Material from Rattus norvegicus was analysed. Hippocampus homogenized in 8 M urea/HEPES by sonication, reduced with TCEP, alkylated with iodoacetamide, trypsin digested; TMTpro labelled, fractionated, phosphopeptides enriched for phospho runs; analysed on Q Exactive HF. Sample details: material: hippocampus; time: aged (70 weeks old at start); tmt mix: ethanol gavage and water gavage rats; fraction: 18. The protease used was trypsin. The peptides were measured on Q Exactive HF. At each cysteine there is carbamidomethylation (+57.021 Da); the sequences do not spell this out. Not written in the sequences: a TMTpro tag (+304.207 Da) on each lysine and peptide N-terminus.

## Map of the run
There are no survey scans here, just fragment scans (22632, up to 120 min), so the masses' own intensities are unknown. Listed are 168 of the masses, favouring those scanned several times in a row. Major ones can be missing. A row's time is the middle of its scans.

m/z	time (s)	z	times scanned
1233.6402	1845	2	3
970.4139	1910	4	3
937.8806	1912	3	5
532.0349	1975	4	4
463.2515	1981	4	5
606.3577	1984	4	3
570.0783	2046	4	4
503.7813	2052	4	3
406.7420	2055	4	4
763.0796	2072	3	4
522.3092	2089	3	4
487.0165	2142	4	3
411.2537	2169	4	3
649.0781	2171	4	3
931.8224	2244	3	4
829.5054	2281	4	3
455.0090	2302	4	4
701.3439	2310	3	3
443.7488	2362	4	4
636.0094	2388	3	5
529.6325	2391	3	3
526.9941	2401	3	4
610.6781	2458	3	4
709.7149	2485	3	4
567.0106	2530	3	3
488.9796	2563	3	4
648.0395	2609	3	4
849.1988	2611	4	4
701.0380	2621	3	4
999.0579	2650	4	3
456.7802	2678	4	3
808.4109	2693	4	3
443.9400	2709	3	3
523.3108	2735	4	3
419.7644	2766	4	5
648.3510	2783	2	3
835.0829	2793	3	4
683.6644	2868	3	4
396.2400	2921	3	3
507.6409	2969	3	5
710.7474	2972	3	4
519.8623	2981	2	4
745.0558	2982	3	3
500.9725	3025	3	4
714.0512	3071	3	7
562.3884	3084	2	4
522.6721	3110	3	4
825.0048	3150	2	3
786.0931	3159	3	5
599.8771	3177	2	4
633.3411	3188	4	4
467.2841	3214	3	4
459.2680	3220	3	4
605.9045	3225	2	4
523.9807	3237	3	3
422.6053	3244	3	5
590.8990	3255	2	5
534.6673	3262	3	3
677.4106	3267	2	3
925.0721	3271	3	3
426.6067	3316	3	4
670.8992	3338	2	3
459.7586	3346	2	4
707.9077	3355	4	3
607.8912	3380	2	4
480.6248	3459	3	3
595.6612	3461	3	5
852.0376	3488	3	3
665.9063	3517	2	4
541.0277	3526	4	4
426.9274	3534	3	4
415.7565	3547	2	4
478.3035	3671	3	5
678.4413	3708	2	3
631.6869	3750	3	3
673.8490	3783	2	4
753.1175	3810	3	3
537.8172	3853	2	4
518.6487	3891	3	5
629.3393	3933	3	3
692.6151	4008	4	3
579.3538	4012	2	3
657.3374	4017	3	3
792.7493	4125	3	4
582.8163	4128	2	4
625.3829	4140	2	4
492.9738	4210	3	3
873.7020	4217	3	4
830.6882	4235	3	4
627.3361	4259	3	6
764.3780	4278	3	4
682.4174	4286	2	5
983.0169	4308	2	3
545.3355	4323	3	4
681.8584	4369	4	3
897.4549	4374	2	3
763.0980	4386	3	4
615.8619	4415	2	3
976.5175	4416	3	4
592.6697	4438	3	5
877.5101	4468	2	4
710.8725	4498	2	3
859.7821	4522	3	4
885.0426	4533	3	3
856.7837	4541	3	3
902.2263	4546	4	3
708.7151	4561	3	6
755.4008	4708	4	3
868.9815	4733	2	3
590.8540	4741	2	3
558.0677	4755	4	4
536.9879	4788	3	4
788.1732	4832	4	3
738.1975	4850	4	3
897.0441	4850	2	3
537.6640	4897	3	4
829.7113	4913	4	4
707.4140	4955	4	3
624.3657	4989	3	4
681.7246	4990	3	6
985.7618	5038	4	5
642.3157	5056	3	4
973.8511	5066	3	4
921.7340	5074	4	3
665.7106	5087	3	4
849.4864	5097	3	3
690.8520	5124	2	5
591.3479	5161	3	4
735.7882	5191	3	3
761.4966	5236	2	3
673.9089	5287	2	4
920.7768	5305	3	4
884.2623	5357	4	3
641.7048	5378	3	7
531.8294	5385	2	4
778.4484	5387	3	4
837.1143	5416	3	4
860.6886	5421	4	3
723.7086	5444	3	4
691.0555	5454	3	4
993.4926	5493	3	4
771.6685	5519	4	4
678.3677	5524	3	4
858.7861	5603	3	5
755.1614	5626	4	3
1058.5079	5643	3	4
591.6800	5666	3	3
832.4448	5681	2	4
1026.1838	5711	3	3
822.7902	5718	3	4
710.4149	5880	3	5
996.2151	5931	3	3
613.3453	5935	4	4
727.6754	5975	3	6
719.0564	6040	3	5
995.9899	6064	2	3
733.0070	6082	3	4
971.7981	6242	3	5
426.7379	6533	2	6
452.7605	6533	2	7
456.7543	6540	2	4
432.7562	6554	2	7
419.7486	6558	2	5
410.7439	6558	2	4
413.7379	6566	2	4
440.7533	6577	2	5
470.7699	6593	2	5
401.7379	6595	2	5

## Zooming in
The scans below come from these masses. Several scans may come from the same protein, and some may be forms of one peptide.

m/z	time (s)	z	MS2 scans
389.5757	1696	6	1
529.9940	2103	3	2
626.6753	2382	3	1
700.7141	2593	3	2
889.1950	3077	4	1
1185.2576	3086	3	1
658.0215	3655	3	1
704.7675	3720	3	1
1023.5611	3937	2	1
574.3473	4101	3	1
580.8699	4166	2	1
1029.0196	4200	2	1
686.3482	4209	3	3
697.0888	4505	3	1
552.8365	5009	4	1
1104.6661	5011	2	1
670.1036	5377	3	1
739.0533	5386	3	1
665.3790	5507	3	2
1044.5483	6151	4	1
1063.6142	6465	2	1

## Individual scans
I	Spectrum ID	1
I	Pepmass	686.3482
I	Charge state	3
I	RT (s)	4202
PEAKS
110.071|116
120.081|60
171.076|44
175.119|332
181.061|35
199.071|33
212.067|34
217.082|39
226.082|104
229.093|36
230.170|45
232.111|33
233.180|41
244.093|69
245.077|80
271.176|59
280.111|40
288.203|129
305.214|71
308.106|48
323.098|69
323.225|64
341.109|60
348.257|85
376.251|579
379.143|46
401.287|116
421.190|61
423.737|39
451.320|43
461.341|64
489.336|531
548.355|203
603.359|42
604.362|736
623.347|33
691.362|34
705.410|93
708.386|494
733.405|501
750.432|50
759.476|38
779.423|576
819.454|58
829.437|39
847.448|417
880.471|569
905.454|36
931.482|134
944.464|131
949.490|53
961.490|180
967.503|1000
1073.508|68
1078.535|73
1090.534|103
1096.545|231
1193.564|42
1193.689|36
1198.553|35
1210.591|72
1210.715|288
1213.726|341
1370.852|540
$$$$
Candidates, best first:
- AIDENNESTACFLIR, 0.99
From: Ankyrin repeat and FYVE domain containing 1 (Ankfy1, A0A8I5Y6Q8)
Interpreted peaks:
967.50: y8
604.36: b3
376.25: b1
779.42: y6
880.47: y7
489.34: b2
733.41: b4
708.39: y5
847.45: b5
175.12: y1
1096.55: y9
548.36: y4
961.49: b6
944.46: b6-NH3
288.20: y2
401.29: y3
226.08: int(EN-H2O)
1090.53: b7
705.41: a4
348.26: a1
245.08: int(DE)
1078.54: y9-H2O
1210.59: y10
305.21: tag ion
244.09: int(EN)
1073.51: b7-NH3
461.34: a2
421.19: int(CFL)
120.08: imm F
271.18: y2-NH3
819.45: a5
949.49: y8-H2O
308.11: int(CF)
379.14: int(ACF)
1193.56: y10-NH3
280.11: int(CF-CO)
217.08: int(ES)
829.44: b5-H2O
229.09: int(NN)
691.36: y5-NH3
199.07: int(ES-H2O)

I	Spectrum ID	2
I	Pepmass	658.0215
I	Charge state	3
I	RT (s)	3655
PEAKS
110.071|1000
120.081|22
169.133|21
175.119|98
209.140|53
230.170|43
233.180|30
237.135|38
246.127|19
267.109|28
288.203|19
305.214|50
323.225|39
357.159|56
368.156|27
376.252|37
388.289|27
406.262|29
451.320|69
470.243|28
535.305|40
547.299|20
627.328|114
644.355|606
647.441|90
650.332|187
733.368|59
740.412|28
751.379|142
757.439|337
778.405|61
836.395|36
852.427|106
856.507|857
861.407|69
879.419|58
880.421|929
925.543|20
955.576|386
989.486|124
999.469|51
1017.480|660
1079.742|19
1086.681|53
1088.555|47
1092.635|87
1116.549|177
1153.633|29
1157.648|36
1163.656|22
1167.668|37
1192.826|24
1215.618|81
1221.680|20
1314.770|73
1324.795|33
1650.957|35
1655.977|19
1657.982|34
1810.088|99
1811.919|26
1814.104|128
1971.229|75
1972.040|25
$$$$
Candidates, best first:
- TEDTEHVVIPVCLR, 0.99
From: Ubiquitin carboxyl-terminal hydrolase 15 (Usp15, Q9R085)
Interpreted peaks:
110.07: imm H
880.42: b5
856.51: y7
1017.48: b6
644.36: y5
955.58: y8
757.44: y6
650.33: b3
1116.55: b7
751.38: b4
989.49: a6
627.33: y5-NH3
852.43: a5
175.12: y1
1092.64: y9
1215.62: b8
733.37: b4-H2O
357.16: int(PVC)
209.14: int(HV-CO)
999.47: b6-H2O
305.21: tag ion
1088.56: a7
535.31: b2
237.14: int(HV)
406.26: b1
740.41: y6-NH3
267.11: int(EH)
470.24: int(IPVC)
368.16: int(TEH)
1972.04: parent
1221.68: y10
547.30: y4
288.20: y2

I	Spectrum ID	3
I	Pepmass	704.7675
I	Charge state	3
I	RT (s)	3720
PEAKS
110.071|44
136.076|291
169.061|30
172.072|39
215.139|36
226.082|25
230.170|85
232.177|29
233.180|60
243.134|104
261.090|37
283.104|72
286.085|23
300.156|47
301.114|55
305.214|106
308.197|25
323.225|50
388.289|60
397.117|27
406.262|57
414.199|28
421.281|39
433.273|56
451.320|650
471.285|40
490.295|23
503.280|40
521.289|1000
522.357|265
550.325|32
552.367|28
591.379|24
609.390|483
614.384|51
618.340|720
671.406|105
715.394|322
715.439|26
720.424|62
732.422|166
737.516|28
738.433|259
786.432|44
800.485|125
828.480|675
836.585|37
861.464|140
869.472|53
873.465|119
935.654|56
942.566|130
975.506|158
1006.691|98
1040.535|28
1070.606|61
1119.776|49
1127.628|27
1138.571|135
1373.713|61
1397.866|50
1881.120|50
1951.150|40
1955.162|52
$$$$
Candidates, best first:
- KVVAIYDYTK, 0.99
From: Abl-interactor 2 (Abi2, A0ABK0L5F0)
Interpreted peaks:
451.32: y1
136.08: imm Y
975.51: y5-H2O
305.21: tag ion
1006.69: b4
935.65: b3
1397.87: b7
1119.78: b5
836.59: b2
552.37: y2
737.52: b1

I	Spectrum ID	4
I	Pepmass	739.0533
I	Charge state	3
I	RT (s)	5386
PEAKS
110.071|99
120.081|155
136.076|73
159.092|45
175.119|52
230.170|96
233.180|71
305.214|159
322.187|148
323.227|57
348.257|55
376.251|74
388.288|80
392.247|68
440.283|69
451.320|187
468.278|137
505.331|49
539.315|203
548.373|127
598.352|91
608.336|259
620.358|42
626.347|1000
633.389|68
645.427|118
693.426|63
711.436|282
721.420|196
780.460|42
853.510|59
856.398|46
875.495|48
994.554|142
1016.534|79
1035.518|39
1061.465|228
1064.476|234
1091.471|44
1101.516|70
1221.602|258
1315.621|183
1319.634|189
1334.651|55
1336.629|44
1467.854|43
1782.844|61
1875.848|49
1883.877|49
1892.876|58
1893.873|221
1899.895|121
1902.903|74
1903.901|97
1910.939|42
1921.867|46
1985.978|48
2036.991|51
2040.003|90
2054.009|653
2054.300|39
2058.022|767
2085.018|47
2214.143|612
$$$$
Candidates, best first: no peptide assigned

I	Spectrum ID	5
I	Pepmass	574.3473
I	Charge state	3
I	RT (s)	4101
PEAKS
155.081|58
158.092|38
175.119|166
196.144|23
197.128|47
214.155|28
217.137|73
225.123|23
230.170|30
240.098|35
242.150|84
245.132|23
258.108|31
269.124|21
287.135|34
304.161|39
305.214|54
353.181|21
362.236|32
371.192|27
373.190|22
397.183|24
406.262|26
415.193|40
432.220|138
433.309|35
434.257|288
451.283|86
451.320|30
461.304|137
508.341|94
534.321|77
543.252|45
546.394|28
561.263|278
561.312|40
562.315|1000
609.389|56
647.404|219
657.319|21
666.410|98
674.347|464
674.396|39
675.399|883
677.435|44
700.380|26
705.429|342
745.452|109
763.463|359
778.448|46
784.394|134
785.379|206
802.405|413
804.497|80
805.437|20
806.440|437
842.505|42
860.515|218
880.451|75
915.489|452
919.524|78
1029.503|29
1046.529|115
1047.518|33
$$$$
Candidates, best first:
- GVLMVGPPGTGK, 0.99
From: Katanin p60 ATPase-containing subunit A-like 1 (Katnal1, Q5XIK7) (or a close relative)
Interpreted peaks:
763.46: y5
705.43: b4
860.52: y6
461.30: b2
745.45: y5-H2O
666.41: y4
508.34: y2
804.50: b5
609.39: y3
305.21: tag ion
677.44: a4
842.51: y6-H2O
433.31: a2
362.24: b1
451.32: y1
546.39: a3

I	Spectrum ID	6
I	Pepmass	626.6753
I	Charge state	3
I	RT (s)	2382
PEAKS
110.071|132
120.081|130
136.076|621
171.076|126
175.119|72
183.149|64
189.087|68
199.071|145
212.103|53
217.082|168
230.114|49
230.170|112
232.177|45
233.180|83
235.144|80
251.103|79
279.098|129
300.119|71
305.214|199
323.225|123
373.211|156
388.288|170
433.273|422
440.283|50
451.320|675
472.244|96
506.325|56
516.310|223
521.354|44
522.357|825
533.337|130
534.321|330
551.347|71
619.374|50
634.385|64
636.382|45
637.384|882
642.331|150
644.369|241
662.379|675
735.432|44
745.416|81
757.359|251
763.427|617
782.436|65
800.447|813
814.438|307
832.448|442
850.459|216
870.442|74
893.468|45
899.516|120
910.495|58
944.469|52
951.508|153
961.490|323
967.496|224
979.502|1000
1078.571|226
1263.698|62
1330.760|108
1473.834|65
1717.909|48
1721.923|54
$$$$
Candidates, best first:
- QTQTSEVYDAK, 0.99
From: Pericentriolar material 1 (Pcm1, A0A8I5ZUW5)
Interpreted peaks:
979.50: b6
637.38: y3
522.36: y2
800.45: y4
662.38: b3
451.32: y1
136.08: imm Y
763.43: b4
832.45: b5-H2O
433.27: b1
534.32: b2
961.49: b6-H2O
644.37: b3-H2O
1078.57: b7
516.31: b2-H2O
850.46: b5
305.21: tag ion
217.08: int(SE)
951.51: a6
199.07: int(SE-H2O)
279.10: int(YD)
171.08: int(TS-H2O)
899.52: y5
745.42: b4-H2O
251.10: int(YD-CO)
189.09: int(TS)
782.44: y4-H2O
634.39: a3
506.33: a2
212.10: int(TQ-H2O)
619.37: y3-H2O
230.11: int(TQ)
735.43: a4

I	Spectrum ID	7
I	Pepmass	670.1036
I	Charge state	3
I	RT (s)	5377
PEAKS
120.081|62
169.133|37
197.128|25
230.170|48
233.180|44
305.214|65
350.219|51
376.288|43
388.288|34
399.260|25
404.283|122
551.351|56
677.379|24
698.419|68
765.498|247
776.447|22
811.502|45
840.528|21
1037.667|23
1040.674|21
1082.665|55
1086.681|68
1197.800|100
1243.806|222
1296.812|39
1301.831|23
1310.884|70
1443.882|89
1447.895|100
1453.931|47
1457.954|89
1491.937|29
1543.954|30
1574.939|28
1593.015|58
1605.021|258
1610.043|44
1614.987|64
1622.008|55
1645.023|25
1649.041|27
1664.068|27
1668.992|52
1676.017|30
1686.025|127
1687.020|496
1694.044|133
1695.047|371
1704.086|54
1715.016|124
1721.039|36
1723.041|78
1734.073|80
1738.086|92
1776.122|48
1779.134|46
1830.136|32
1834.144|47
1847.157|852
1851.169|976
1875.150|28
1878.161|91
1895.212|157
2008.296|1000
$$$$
Candidates, best first:
- VFFLKPLRPVAL, 0.99
From: Hyaluronan and proteoglycan link protein 4 (Hapln4, A0ABK0LGA2)
Interpreted peaks:
2008.30: parent
1605.02: y11
765.50: y7
1243.81: b5
404.28: b1
1197.80: y8
1457.95: y10
1310.88: y9
698.42: b3
305.21: tag ion
120.08: imm F
1593.02: b8-NH3
551.35: b2
1453.93: b7
811.50: b4
1610.04: b8
376.29: a1
399.26: y4
840.53: int(FFLK)

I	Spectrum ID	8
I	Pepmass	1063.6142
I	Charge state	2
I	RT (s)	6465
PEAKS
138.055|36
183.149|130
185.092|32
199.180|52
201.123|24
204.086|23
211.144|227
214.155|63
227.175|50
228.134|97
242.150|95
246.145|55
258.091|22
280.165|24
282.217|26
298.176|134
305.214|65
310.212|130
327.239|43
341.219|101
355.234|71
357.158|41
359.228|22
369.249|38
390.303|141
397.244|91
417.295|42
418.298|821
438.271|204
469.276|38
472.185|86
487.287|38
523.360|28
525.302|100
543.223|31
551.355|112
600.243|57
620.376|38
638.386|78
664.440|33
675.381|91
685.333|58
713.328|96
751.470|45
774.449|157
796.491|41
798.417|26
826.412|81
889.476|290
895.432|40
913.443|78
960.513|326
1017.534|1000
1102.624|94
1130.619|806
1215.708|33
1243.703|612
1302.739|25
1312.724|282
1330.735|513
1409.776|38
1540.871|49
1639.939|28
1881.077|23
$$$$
Candidates, best first:
- IPCVDAGLISPLVQLLN, 0.99
From: Rap1 GTPase-GDP dissociation stimulator 1 (Rap1gds1, F1M7Y3)
Interpreted peaks:
1017.53: b7
418.30: b1
1130.62: b8
1243.70: b9
1330.74: b10
960.51: b6
889.48: b5
1312.72: b10-H2O
211.14: int(PL)
438.27: int(PLVQ)
774.45: b4
390.30: a1
298.18: int(ISP)
310.21: int(PLV)
183.15: int(PL-CO)
551.36: int(PLVQL)
341.22: y3-H2O
228.13: y2-H2O
242.15: int(QL)
1102.62: a8
675.38: b3
397.24: int(SPLV)
472.19: int(PCVD)
355.23: int(QLL)
305.21: tag ion
214.16: int(QL-CO)
600.24: int(PCVDAG)
246.15: y2
199.18: int(LI-CO)
227.18: int(LI)
1540.87: b12
357.16: int(PCV)
796.49: y7
469.28: y4-H2O
487.29: y4
1409.78: b11-H2O
1215.71: a9
664.44: int(PLVQLL)
185.09: int(SP)
543.22: int(PCVDA)
1639.94: b13
1302.74: a10
280.17: int(ISP-H2O)
201.12: int(IS)
1881.08: b15
359.23: y3
258.09: int(PC)

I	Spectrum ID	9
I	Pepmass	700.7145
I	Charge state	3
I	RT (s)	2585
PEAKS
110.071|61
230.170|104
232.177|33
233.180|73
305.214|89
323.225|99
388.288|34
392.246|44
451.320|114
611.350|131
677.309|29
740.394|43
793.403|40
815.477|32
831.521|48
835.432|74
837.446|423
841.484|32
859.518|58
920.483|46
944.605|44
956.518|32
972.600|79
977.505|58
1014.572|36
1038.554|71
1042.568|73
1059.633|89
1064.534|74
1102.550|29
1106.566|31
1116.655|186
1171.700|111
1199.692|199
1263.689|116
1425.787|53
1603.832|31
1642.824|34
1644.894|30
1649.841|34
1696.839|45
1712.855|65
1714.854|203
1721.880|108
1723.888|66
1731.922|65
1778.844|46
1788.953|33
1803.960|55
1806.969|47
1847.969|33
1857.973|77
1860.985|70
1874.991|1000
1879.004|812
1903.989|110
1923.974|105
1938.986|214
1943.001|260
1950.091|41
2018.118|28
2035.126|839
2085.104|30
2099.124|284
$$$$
Candidates, best first: no confident match

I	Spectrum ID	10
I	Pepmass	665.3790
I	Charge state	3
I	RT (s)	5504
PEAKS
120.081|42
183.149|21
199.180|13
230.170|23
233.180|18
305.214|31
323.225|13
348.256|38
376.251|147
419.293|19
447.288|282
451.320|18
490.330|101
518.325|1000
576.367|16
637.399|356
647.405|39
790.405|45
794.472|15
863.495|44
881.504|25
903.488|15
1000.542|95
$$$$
Candidates, best first:
- LASAFSLPISESLAQR, 0.90
From: Small ribosomal subunit protein mS39 (Ptcd3, A0A8I6ANU2)
Interpreted peaks:
1000.54: y9
790.41: y7
863.50: b6-H2O
120.08: imm F
647.41: b4
305.21: tag ion
881.50: b6
576.37: b3
903.49: y8
794.47: b5

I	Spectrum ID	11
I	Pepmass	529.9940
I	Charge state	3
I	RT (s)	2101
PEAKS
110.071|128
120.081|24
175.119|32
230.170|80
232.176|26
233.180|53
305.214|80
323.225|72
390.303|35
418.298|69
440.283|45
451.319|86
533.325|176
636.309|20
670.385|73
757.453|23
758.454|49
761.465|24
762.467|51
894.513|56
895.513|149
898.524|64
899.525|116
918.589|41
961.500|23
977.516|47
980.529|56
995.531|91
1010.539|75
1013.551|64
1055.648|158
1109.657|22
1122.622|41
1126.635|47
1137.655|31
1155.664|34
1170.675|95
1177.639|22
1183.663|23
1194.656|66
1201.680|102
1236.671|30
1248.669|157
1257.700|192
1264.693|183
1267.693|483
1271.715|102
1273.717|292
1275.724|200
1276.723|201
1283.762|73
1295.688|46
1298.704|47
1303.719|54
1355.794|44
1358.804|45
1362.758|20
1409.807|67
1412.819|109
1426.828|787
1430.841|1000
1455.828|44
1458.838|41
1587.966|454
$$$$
Candidates, best first: unidentified

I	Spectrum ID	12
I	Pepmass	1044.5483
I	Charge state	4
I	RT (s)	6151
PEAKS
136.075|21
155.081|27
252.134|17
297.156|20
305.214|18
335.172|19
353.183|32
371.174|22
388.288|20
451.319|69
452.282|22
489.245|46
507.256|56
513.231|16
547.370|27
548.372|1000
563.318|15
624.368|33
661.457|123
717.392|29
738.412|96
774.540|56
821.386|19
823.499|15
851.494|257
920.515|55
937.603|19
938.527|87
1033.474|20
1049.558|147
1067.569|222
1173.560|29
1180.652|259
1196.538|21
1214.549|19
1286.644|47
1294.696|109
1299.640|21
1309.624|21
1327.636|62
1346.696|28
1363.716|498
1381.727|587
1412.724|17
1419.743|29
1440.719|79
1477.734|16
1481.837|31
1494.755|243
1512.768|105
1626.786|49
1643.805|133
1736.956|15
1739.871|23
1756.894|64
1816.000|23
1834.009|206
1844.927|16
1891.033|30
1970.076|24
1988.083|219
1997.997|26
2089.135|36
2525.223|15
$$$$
Candidates, best first:
- FTANISELNSMMLSTAATPGPPGTPICSSYLIPK, 0.99
From: Metabotropic glutamate receptor 5 (Grm5, P31424)
Interpreted peaks:
548.37: y2
1381.73: b10
1363.72: b10-H2O
1180.65: b8
851.49: b5
1494.76: b11-H2O
1067.57: b7
1988.08: y16
1834.01: y14
1049.56: b7-H2O
1643.81: b12
661.46: y3
1294.70: b9
1512.77: b11
738.41: b4
938.53: b6
451.32: y1
1756.89: b13
507.26: int(PGPPGT)
774.54: y4
920.52: b6-H2O
1626.79: b12-NH3
2089.14: y17
624.37: b3
353.18: int(TPGP)
1481.84: y10
1891.03: y15
155.08: int(PG)
1998.00: b16-H2O
1970.08: y16-H2O
1739.87: b13-NH3
1816.00: y14-H2O
371.17: int(PIC)
452.28: b1
136.08: imm Y
937.60: y5
305.21: tag ion
252.13: int(PGP)
823.50: a5
1736.96: y13
563.32: int(PPGTPI)

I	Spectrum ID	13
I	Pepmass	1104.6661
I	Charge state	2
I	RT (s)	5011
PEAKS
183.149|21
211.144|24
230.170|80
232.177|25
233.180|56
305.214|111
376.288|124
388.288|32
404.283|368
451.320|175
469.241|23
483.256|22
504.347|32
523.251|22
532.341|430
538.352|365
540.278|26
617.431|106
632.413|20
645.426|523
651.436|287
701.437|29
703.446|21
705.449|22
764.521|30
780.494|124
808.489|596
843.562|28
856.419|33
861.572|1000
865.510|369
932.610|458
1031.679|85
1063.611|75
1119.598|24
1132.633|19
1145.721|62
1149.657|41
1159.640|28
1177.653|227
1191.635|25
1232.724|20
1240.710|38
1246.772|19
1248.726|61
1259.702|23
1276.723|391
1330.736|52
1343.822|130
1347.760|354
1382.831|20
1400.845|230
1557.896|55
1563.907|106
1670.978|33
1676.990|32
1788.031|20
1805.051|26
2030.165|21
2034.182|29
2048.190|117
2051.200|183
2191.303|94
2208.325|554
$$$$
Candidates, best first:
- VQLYGPTNVAPIISK, 0.99
From: Copine-7 (Cpne7, H1UBN0)
Interpreted peaks:
861.57: y5
808.49: b4
2208.33: parent
645.43: b3
932.61: y6
532.34: b2
1276.72: b9
865.51: b5
404.28: b1
538.35: y2
1347.76: b10
651.44: y3
1400.85: y11
1177.65: b8
451.32: y1
1343.82: y10
376.29: a1
780.49: a4
305.21: tag ion
1563.91: y12
617.43: a3
1031.68: y7
1063.61: b7
1145.72: y8
1248.73: a9
1557.90: b12
1330.74: b10-NH3
1149.66: a8
1670.98: b13
504.35: a2
1676.99: y13
764.52: y4
843.56: y5-H2O
1159.64: b8-H2O
1805.05: y14
211.14: int(PI)
1259.70: b9-NH3
483.26: int(PTNVA)
183.15: int(PI-CO)
1788.03: y14-NH3
1382.83: y11-H2O
1246.77: y9

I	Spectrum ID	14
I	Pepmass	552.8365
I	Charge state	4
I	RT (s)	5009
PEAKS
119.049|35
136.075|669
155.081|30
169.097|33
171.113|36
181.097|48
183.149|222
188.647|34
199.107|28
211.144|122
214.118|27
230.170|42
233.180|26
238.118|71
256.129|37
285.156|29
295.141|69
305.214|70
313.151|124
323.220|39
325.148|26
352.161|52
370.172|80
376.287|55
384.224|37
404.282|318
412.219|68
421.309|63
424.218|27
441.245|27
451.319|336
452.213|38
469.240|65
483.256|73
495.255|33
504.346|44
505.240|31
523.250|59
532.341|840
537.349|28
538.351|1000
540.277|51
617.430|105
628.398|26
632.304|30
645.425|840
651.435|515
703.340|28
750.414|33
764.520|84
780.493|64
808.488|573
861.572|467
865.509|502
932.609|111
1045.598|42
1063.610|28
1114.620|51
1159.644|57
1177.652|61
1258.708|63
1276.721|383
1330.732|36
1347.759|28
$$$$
Same neutral mass as scan 13, in a different charge state and at about the same time. Shared peaks include scan 13's b9, b10, y1, y2, y3, y4, y5 and y6.
Candidates, best first:
- VQLYGPTNVAPIISK, 0.99
From: Copine-7 (Cpne7, H1UBN0)
Interpreted peaks:
538.35: y2
532.34: b2
645.43: b3
136.08: imm Y
808.49: b4
651.44: y3
865.51: b5
861.57: y5
1276.72: b9
451.32: y1
404.28: b1
183.15: int(PI-CO)
313.15: int(PTN)
211.14: int(PI)
932.61: y6
617.43: a3
764.52: y4
370.17: int(GPTN)
483.26: int(PTNVA)
238.12: int(GPT-H2O)
305.21: tag ion
295.14: int(PTN-H2O)
412.22: int(PTNV)
780.49: a4
1258.71: b9-H2O
1177.65: b8
1159.64: b8-H2O
376.29: a1
181.10: int(PT-H2O)
504.35: a2
1045.60: b7-H2O
256.13: int(GPT)
1330.73: b10-NH3
171.11: int(VA)
169.10: int(AP)
155.08: int(GP)
285.16: int(NVA)
1347.76: b10
1063.61: b7
199.11: int(PT)
214.12: int(NV)
628.40: b3-NH3

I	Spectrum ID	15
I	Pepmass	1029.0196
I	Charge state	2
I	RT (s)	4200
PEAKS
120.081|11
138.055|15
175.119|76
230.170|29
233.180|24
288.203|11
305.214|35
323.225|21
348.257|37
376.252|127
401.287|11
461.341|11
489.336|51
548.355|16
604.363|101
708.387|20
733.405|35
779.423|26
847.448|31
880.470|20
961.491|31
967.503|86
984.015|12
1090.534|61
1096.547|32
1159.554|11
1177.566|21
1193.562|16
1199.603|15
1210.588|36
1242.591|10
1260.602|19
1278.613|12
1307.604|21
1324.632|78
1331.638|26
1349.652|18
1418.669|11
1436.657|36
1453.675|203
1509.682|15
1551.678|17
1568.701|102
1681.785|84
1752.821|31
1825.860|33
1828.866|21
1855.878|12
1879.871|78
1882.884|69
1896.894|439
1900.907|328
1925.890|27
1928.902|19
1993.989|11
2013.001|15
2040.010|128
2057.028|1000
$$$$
The same neutral mass as scan 1, in a different charge state and at about the same time. The peaks in common include scan 1's y3, y4, y5, y6, y7, y8, y9 and y10.
Candidates, best first:
- AIDENNESTACFLIR, 0.99
From: Ankyrin repeat and FYVE domain containing 1 (Ankfy1, A0A8I5Y6Q8)
Interpreted peaks:
2057.03: parent
1453.68: y12
376.25: b1
1568.70: y13
604.36: b3
967.50: y8
1681.79: y14
1324.63: y11
175.12: y1
1090.53: b7
489.34: b2
348.26: a1
1436.66: y12-NH3
1210.59: y10
305.21: tag ion
733.41: b4
1096.55: y9
847.45: b5
1752.82: b13-NH3
961.49: b6
1331.64: b10-H2O
779.42: y6
1307.60: y11-NH3
1177.57: b8
880.47: y7
708.39: y5
1260.60: b9-H2O
1349.65: b10
1551.68: y13-NH3
548.36: y4
1193.56: y10-NH3
1509.68: b11
1278.61: b9
461.34: a2
401.29: y3
1159.55: b8-H2O
288.20: y2
120.08: imm F

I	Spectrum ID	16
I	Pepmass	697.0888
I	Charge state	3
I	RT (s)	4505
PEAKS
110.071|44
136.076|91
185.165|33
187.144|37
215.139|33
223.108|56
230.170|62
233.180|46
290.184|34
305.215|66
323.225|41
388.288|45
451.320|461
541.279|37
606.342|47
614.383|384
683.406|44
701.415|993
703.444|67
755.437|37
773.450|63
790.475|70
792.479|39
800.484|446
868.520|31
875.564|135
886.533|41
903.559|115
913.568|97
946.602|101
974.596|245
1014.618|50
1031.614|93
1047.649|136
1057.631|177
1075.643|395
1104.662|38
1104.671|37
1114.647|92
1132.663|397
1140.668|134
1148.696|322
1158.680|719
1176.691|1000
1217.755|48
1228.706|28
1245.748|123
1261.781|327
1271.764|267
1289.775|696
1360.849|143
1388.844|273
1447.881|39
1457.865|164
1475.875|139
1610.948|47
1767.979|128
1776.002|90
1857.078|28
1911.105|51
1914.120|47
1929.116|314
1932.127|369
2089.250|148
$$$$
Candidates, best first:
- RLESIATTLVSYK, 0.99
From: Ankyrin repeat and FYVE domain containing 1 (Ankfy1, A0A8I5Y6Q8)
Interpreted peaks:
1176.69: b8
701.42: y3
1158.68: b8-H2O
1289.78: b9
451.32: y1
800.48: y4
1075.64: b7
614.38: y2
1261.78: a9
1148.70: a8
1388.84: b10
1271.76: b9-H2O
974.60: b6
1057.63: b7-H2O
1457.87: b11-H2O
2089.25: parent
1360.85: a10
1475.88: b11
1047.65: a7
875.56: a5
903.56: b5
946.60: a6
913.57: y5
136.08: imm Y
790.48: b4
703.44: b3
305.22: tag ion
773.45: b4-NH3
1014.62: y6
683.41: y3-H2O
886.53: b5-NH3
1447.88: a11
187.14: int(TL-CO)
215.14: int(TL)

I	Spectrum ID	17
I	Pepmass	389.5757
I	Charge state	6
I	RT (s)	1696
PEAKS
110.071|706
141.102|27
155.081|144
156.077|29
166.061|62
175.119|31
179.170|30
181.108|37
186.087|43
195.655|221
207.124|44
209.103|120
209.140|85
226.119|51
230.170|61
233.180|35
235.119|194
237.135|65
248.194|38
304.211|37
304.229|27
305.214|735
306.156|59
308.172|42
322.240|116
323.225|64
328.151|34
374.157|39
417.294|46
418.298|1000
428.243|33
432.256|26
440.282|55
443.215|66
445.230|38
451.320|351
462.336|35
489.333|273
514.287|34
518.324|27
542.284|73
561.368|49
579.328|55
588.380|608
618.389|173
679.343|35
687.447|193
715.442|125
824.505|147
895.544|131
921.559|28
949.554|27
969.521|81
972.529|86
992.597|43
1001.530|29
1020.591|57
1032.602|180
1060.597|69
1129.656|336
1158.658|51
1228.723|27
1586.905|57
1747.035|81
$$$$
Candidates, best first:
- IAPGAGKPHAHVHK, 0.99
From: Inositol polyphosphate-5-phosphatase A (Inpp5a, D3ZZX1)
Interpreted peaks:
418.30: b1
305.21: tag ion
110.07: imm H
588.38: y2
451.32: y1
1129.66: y7
489.33: b2
235.12: int(PH)
687.45: y3
1032.60: y6
618.39: int(GAGK)
824.51: y4
155.08: int(PG)
895.54: y5
715.44: int(PGAGK)
209.10: int(HA)
209.14: int(HV-CO)
1747.04: y11
542.28: int(PHAHV)
443.22: int(PHAH)
237.14: int(HV)
306.16: int(PHA)
226.12: int(APG)
561.37: int(AGK)
207.12: int(PH-CO)
186.09: int(GAG)
308.17: int(AHV)
445.23: int(HAHV)
181.11: int(HA-CO)
679.34: int(PHAHVH)
949.55: y13-NH3^2

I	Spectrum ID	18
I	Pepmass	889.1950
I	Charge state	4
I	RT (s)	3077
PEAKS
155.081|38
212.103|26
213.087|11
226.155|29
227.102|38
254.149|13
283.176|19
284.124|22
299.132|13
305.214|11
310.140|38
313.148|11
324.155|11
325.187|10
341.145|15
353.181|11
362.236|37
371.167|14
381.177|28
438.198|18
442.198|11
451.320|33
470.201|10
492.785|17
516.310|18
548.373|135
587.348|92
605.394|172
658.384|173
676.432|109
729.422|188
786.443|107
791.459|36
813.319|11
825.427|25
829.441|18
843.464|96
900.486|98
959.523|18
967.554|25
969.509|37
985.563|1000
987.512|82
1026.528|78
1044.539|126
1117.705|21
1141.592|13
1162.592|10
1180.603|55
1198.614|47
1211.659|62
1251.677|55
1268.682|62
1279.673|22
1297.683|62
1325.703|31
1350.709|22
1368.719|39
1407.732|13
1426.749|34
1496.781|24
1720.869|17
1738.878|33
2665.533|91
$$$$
Candidates, best first:
- GPGAAAGGGSGPGVAGAGNAGCTATGGPEPPDAGPK, 0.99
From: Metabotropic glutamate receptor 5 (Grm5, P31424)
Interpreted peaks:
985.56: y7
729.42: b6
658.38: b5
605.39: y3
548.37: y2
1044.54: b11
676.43: y4
786.44: b7
900.49: b9
843.46: b8
587.35: b4
987.51: b10
1026.53: b11-H2O
1297.68: b14
1268.68: y10
1211.66: y9
1180.60: b13-H2O
1198.61: b13
1368.72: b15
310.14: int(PPD)
155.08: int(PG)
227.10: int(PE)
969.51: b10-H2O
362.24: b1
791.46: y5
1426.75: y12
451.32: y1
1738.88: b20
1325.70: y11
381.18: int(GPEP)
212.10: int(GPG)
967.55: y7-H2O
1496.78: b17
1350.71: b15-H2O
1279.67: b14-H2O
284.12: int(GPE)
959.52: a10
438.20: int(PPDAG)
516.31: b3
1720.87: b20-H2O
341.15: int(GGPE)
254.15: int(PGV)
299.13: int(GSGP)
1407.73: b16-H2O
1141.59: b12
313.15: int(TGGP)
213.09: int(PD)
324.16: int(PEP)
305.21: tag ion
325.19: int(PGVA)

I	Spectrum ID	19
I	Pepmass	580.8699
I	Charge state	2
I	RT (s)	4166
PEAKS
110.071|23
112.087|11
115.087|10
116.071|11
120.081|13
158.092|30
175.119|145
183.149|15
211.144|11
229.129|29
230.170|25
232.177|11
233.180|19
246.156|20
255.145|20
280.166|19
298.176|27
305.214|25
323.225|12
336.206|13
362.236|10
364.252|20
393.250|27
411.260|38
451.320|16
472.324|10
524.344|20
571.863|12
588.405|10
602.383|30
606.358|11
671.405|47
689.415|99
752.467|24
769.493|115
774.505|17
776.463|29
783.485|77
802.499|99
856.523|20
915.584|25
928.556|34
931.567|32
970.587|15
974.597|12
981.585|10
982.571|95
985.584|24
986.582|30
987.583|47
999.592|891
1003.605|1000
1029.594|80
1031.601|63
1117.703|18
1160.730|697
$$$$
Candidates, best first:
- SPLSLIAR, 0.99
From: ELAV-like protein (Elavl3, Q76IJ9)
Interpreted peaks:
1160.73: parent
175.12: y1
769.49: y7
689.42: b4
802.50: b5
671.41: b4-H2O
158.09: y1-NH3
602.38: b3
229.13: y2-NH3
915.58: b6
305.21: tag ion
752.47: y7-NH3
364.25: a1
246.16: y2
774.51: a5
571.86: parent-H2O^2
112.09: imm R-NH3
472.32: y4

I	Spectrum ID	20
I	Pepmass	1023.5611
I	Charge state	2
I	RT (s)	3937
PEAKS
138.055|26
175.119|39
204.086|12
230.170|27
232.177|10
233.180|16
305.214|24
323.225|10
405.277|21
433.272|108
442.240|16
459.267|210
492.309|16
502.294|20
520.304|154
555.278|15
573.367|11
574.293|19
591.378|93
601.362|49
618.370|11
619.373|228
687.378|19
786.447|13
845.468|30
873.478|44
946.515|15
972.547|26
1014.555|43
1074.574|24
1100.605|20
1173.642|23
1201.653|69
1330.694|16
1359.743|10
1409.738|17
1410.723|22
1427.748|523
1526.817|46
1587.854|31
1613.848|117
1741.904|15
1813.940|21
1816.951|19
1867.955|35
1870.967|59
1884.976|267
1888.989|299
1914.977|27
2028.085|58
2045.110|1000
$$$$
Candidates, best first:
- QSVPETQVSVLDNGLR, 0.99
From: Cytochrome b-c1 complex subunit 1, mitochondrial (Uqcrc1, Q68FY0)
Interpreted peaks:
1427.75: y13
619.37: b3
459.27: y4
520.30: b2
1613.85: y15
433.27: b1
591.38: a3
1201.65: y11
601.36: b3-H2O
1526.82: y14
873.48: y8
1014.56: parent-H2O^2
175.12: y1
1587.85: b12
845.47: b5
972.55: y9
305.21: tag ion
1074.57: b7
1173.64: b8
1410.72: y13-NH3
405.28: a1
502.29: b2-H2O
1100.61: y10
687.38: y6
574.29: y5
1409.74: y13-H2O
442.24: y4-NH3
492.31: a2
1330.69: y12
555.28: int(PETQV)
1741.90: b14-NH3
946.52: b6
786.45: y7
1359.74: b10

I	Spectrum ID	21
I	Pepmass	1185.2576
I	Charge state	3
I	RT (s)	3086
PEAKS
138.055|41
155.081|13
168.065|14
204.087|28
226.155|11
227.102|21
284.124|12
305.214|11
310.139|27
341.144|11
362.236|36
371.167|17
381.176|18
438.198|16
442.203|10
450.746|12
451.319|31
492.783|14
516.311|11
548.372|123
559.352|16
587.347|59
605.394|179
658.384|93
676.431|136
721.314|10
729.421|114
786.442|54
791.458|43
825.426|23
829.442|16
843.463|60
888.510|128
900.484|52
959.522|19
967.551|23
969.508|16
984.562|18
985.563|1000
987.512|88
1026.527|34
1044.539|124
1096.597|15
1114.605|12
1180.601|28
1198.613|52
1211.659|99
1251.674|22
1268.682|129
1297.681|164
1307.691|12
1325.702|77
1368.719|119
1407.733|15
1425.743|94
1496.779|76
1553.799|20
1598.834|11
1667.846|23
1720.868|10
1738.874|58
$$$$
Same neutral mass as scan 18, at another charge and at about the same time. Shared peaks include that scan's y2, y3, y4, y5, y7, y9, y10 and y11.
Candidates, best first:
- GPGAAAGGGSGPGVAGAGNAGCTATGGPEPPDAGPK, 0.99
From: Metabotropic glutamate receptor 5 (Grm5, P31424)
Interpreted peaks:
985.56: y7
605.39: y3
1297.68: b14
676.43: y4
1268.68: y10
888.51: y6
1044.54: b11
548.37: y2
1368.72: b15
729.42: b6
1211.66: y9
1425.74: b16
658.38: b5
987.51: b10
1325.70: y11
1496.78: b17
843.46: b8
587.35: b4
1738.87: b20
786.44: b7
900.48: b9
1198.61: b13
791.46: y5
362.24: b1
1026.53: b11-H2O
451.32: y1
1180.60: b13-H2O
310.14: int(PPD)
1667.85: b19
967.55: y7-H2O
227.10: int(PE)
1553.80: b18
959.52: a10
381.18: int(GPEP)
559.35: a4
969.51: b10-H2O
438.20: int(PPDAG)
1096.60: y8-H2O
1407.73: b16-H2O
155.08: int(PG)
1307.69: y11-H2O
284.12: int(GPE)
1114.61: y8
516.31: b3
1598.83: y14
305.21: tag ion
341.14: int(GGPE)
1720.87: b20-H2O

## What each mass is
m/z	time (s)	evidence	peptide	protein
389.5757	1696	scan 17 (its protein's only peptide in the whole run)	IAPGAGKPHAHVHK	Inpp5a (rests on one peptide)
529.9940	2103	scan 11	unlabelled	-
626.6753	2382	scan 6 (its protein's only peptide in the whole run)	QTQTSEVYDAK	Pcm1 (rests on one peptide)
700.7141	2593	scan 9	unlabelled	-
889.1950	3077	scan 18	GPGAAAGGGSGPGVAGAGNAGCTATGGPEPPDAGPK	Grm5
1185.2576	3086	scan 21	GPGAAAGGGSGPGVAGAGNAGCTATGGPEPPDAGPK	Grm5
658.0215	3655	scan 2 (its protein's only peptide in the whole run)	TEDTEHVVIPVCLR	Usp15 (rests on one peptide)
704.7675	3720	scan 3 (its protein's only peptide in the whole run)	KVVAIYDYTK	Abi2 (rests on one peptide)
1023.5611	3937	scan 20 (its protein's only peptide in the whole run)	QSVPETQVSVLDNGLR	Uqcrc1 (rests on one peptide)
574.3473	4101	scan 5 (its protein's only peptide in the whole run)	GVLMVGPPGTGK	Katnal1 (or a close relative) (rests on one peptide)
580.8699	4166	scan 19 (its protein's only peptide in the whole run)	SPLSLIAR	Elavl3 (rests on one peptide)
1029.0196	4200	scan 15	AIDENNESTACFLIR	Ankfy1
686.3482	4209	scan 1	AIDENNESTACFLIR	Ankfy1
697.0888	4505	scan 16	RLESIATTLVSYK	Ankfy1
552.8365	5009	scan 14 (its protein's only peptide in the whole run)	VQLYGPTNVAPIISK	Cpne7 (rests on one peptide)
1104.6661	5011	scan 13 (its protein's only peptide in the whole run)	VQLYGPTNVAPIISK	Cpne7 (rests on one peptide)
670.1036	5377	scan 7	VFFLKPLRPVAL	Hapln4
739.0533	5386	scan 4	unlabelled	-
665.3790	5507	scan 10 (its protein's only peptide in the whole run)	LASAFSLPISESLAQR	Ptcd3 (rests on one peptide)
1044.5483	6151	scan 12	FTANISELNSMMLSTAATPGPPGTPICSSYLIPK	Grm5
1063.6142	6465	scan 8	IPCVDAGLISPLVQLLN	Rap1gds1

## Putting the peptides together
- Scans 1, 15 and 16: 2 peptides of Ankyrin repeat and FYVE domain containing 1 (Ankfy1, A0A8I5Y6Q8). These scans cover residues 277-289 and 742-756 of its 1179 residues.
- Scans 12, 18 and 21: 2 peptides of Metabotropic glutamate receptor 5 (Grm5, P31424). These scans cover residues 959-994 and 1064-1097 of its 1203 residues.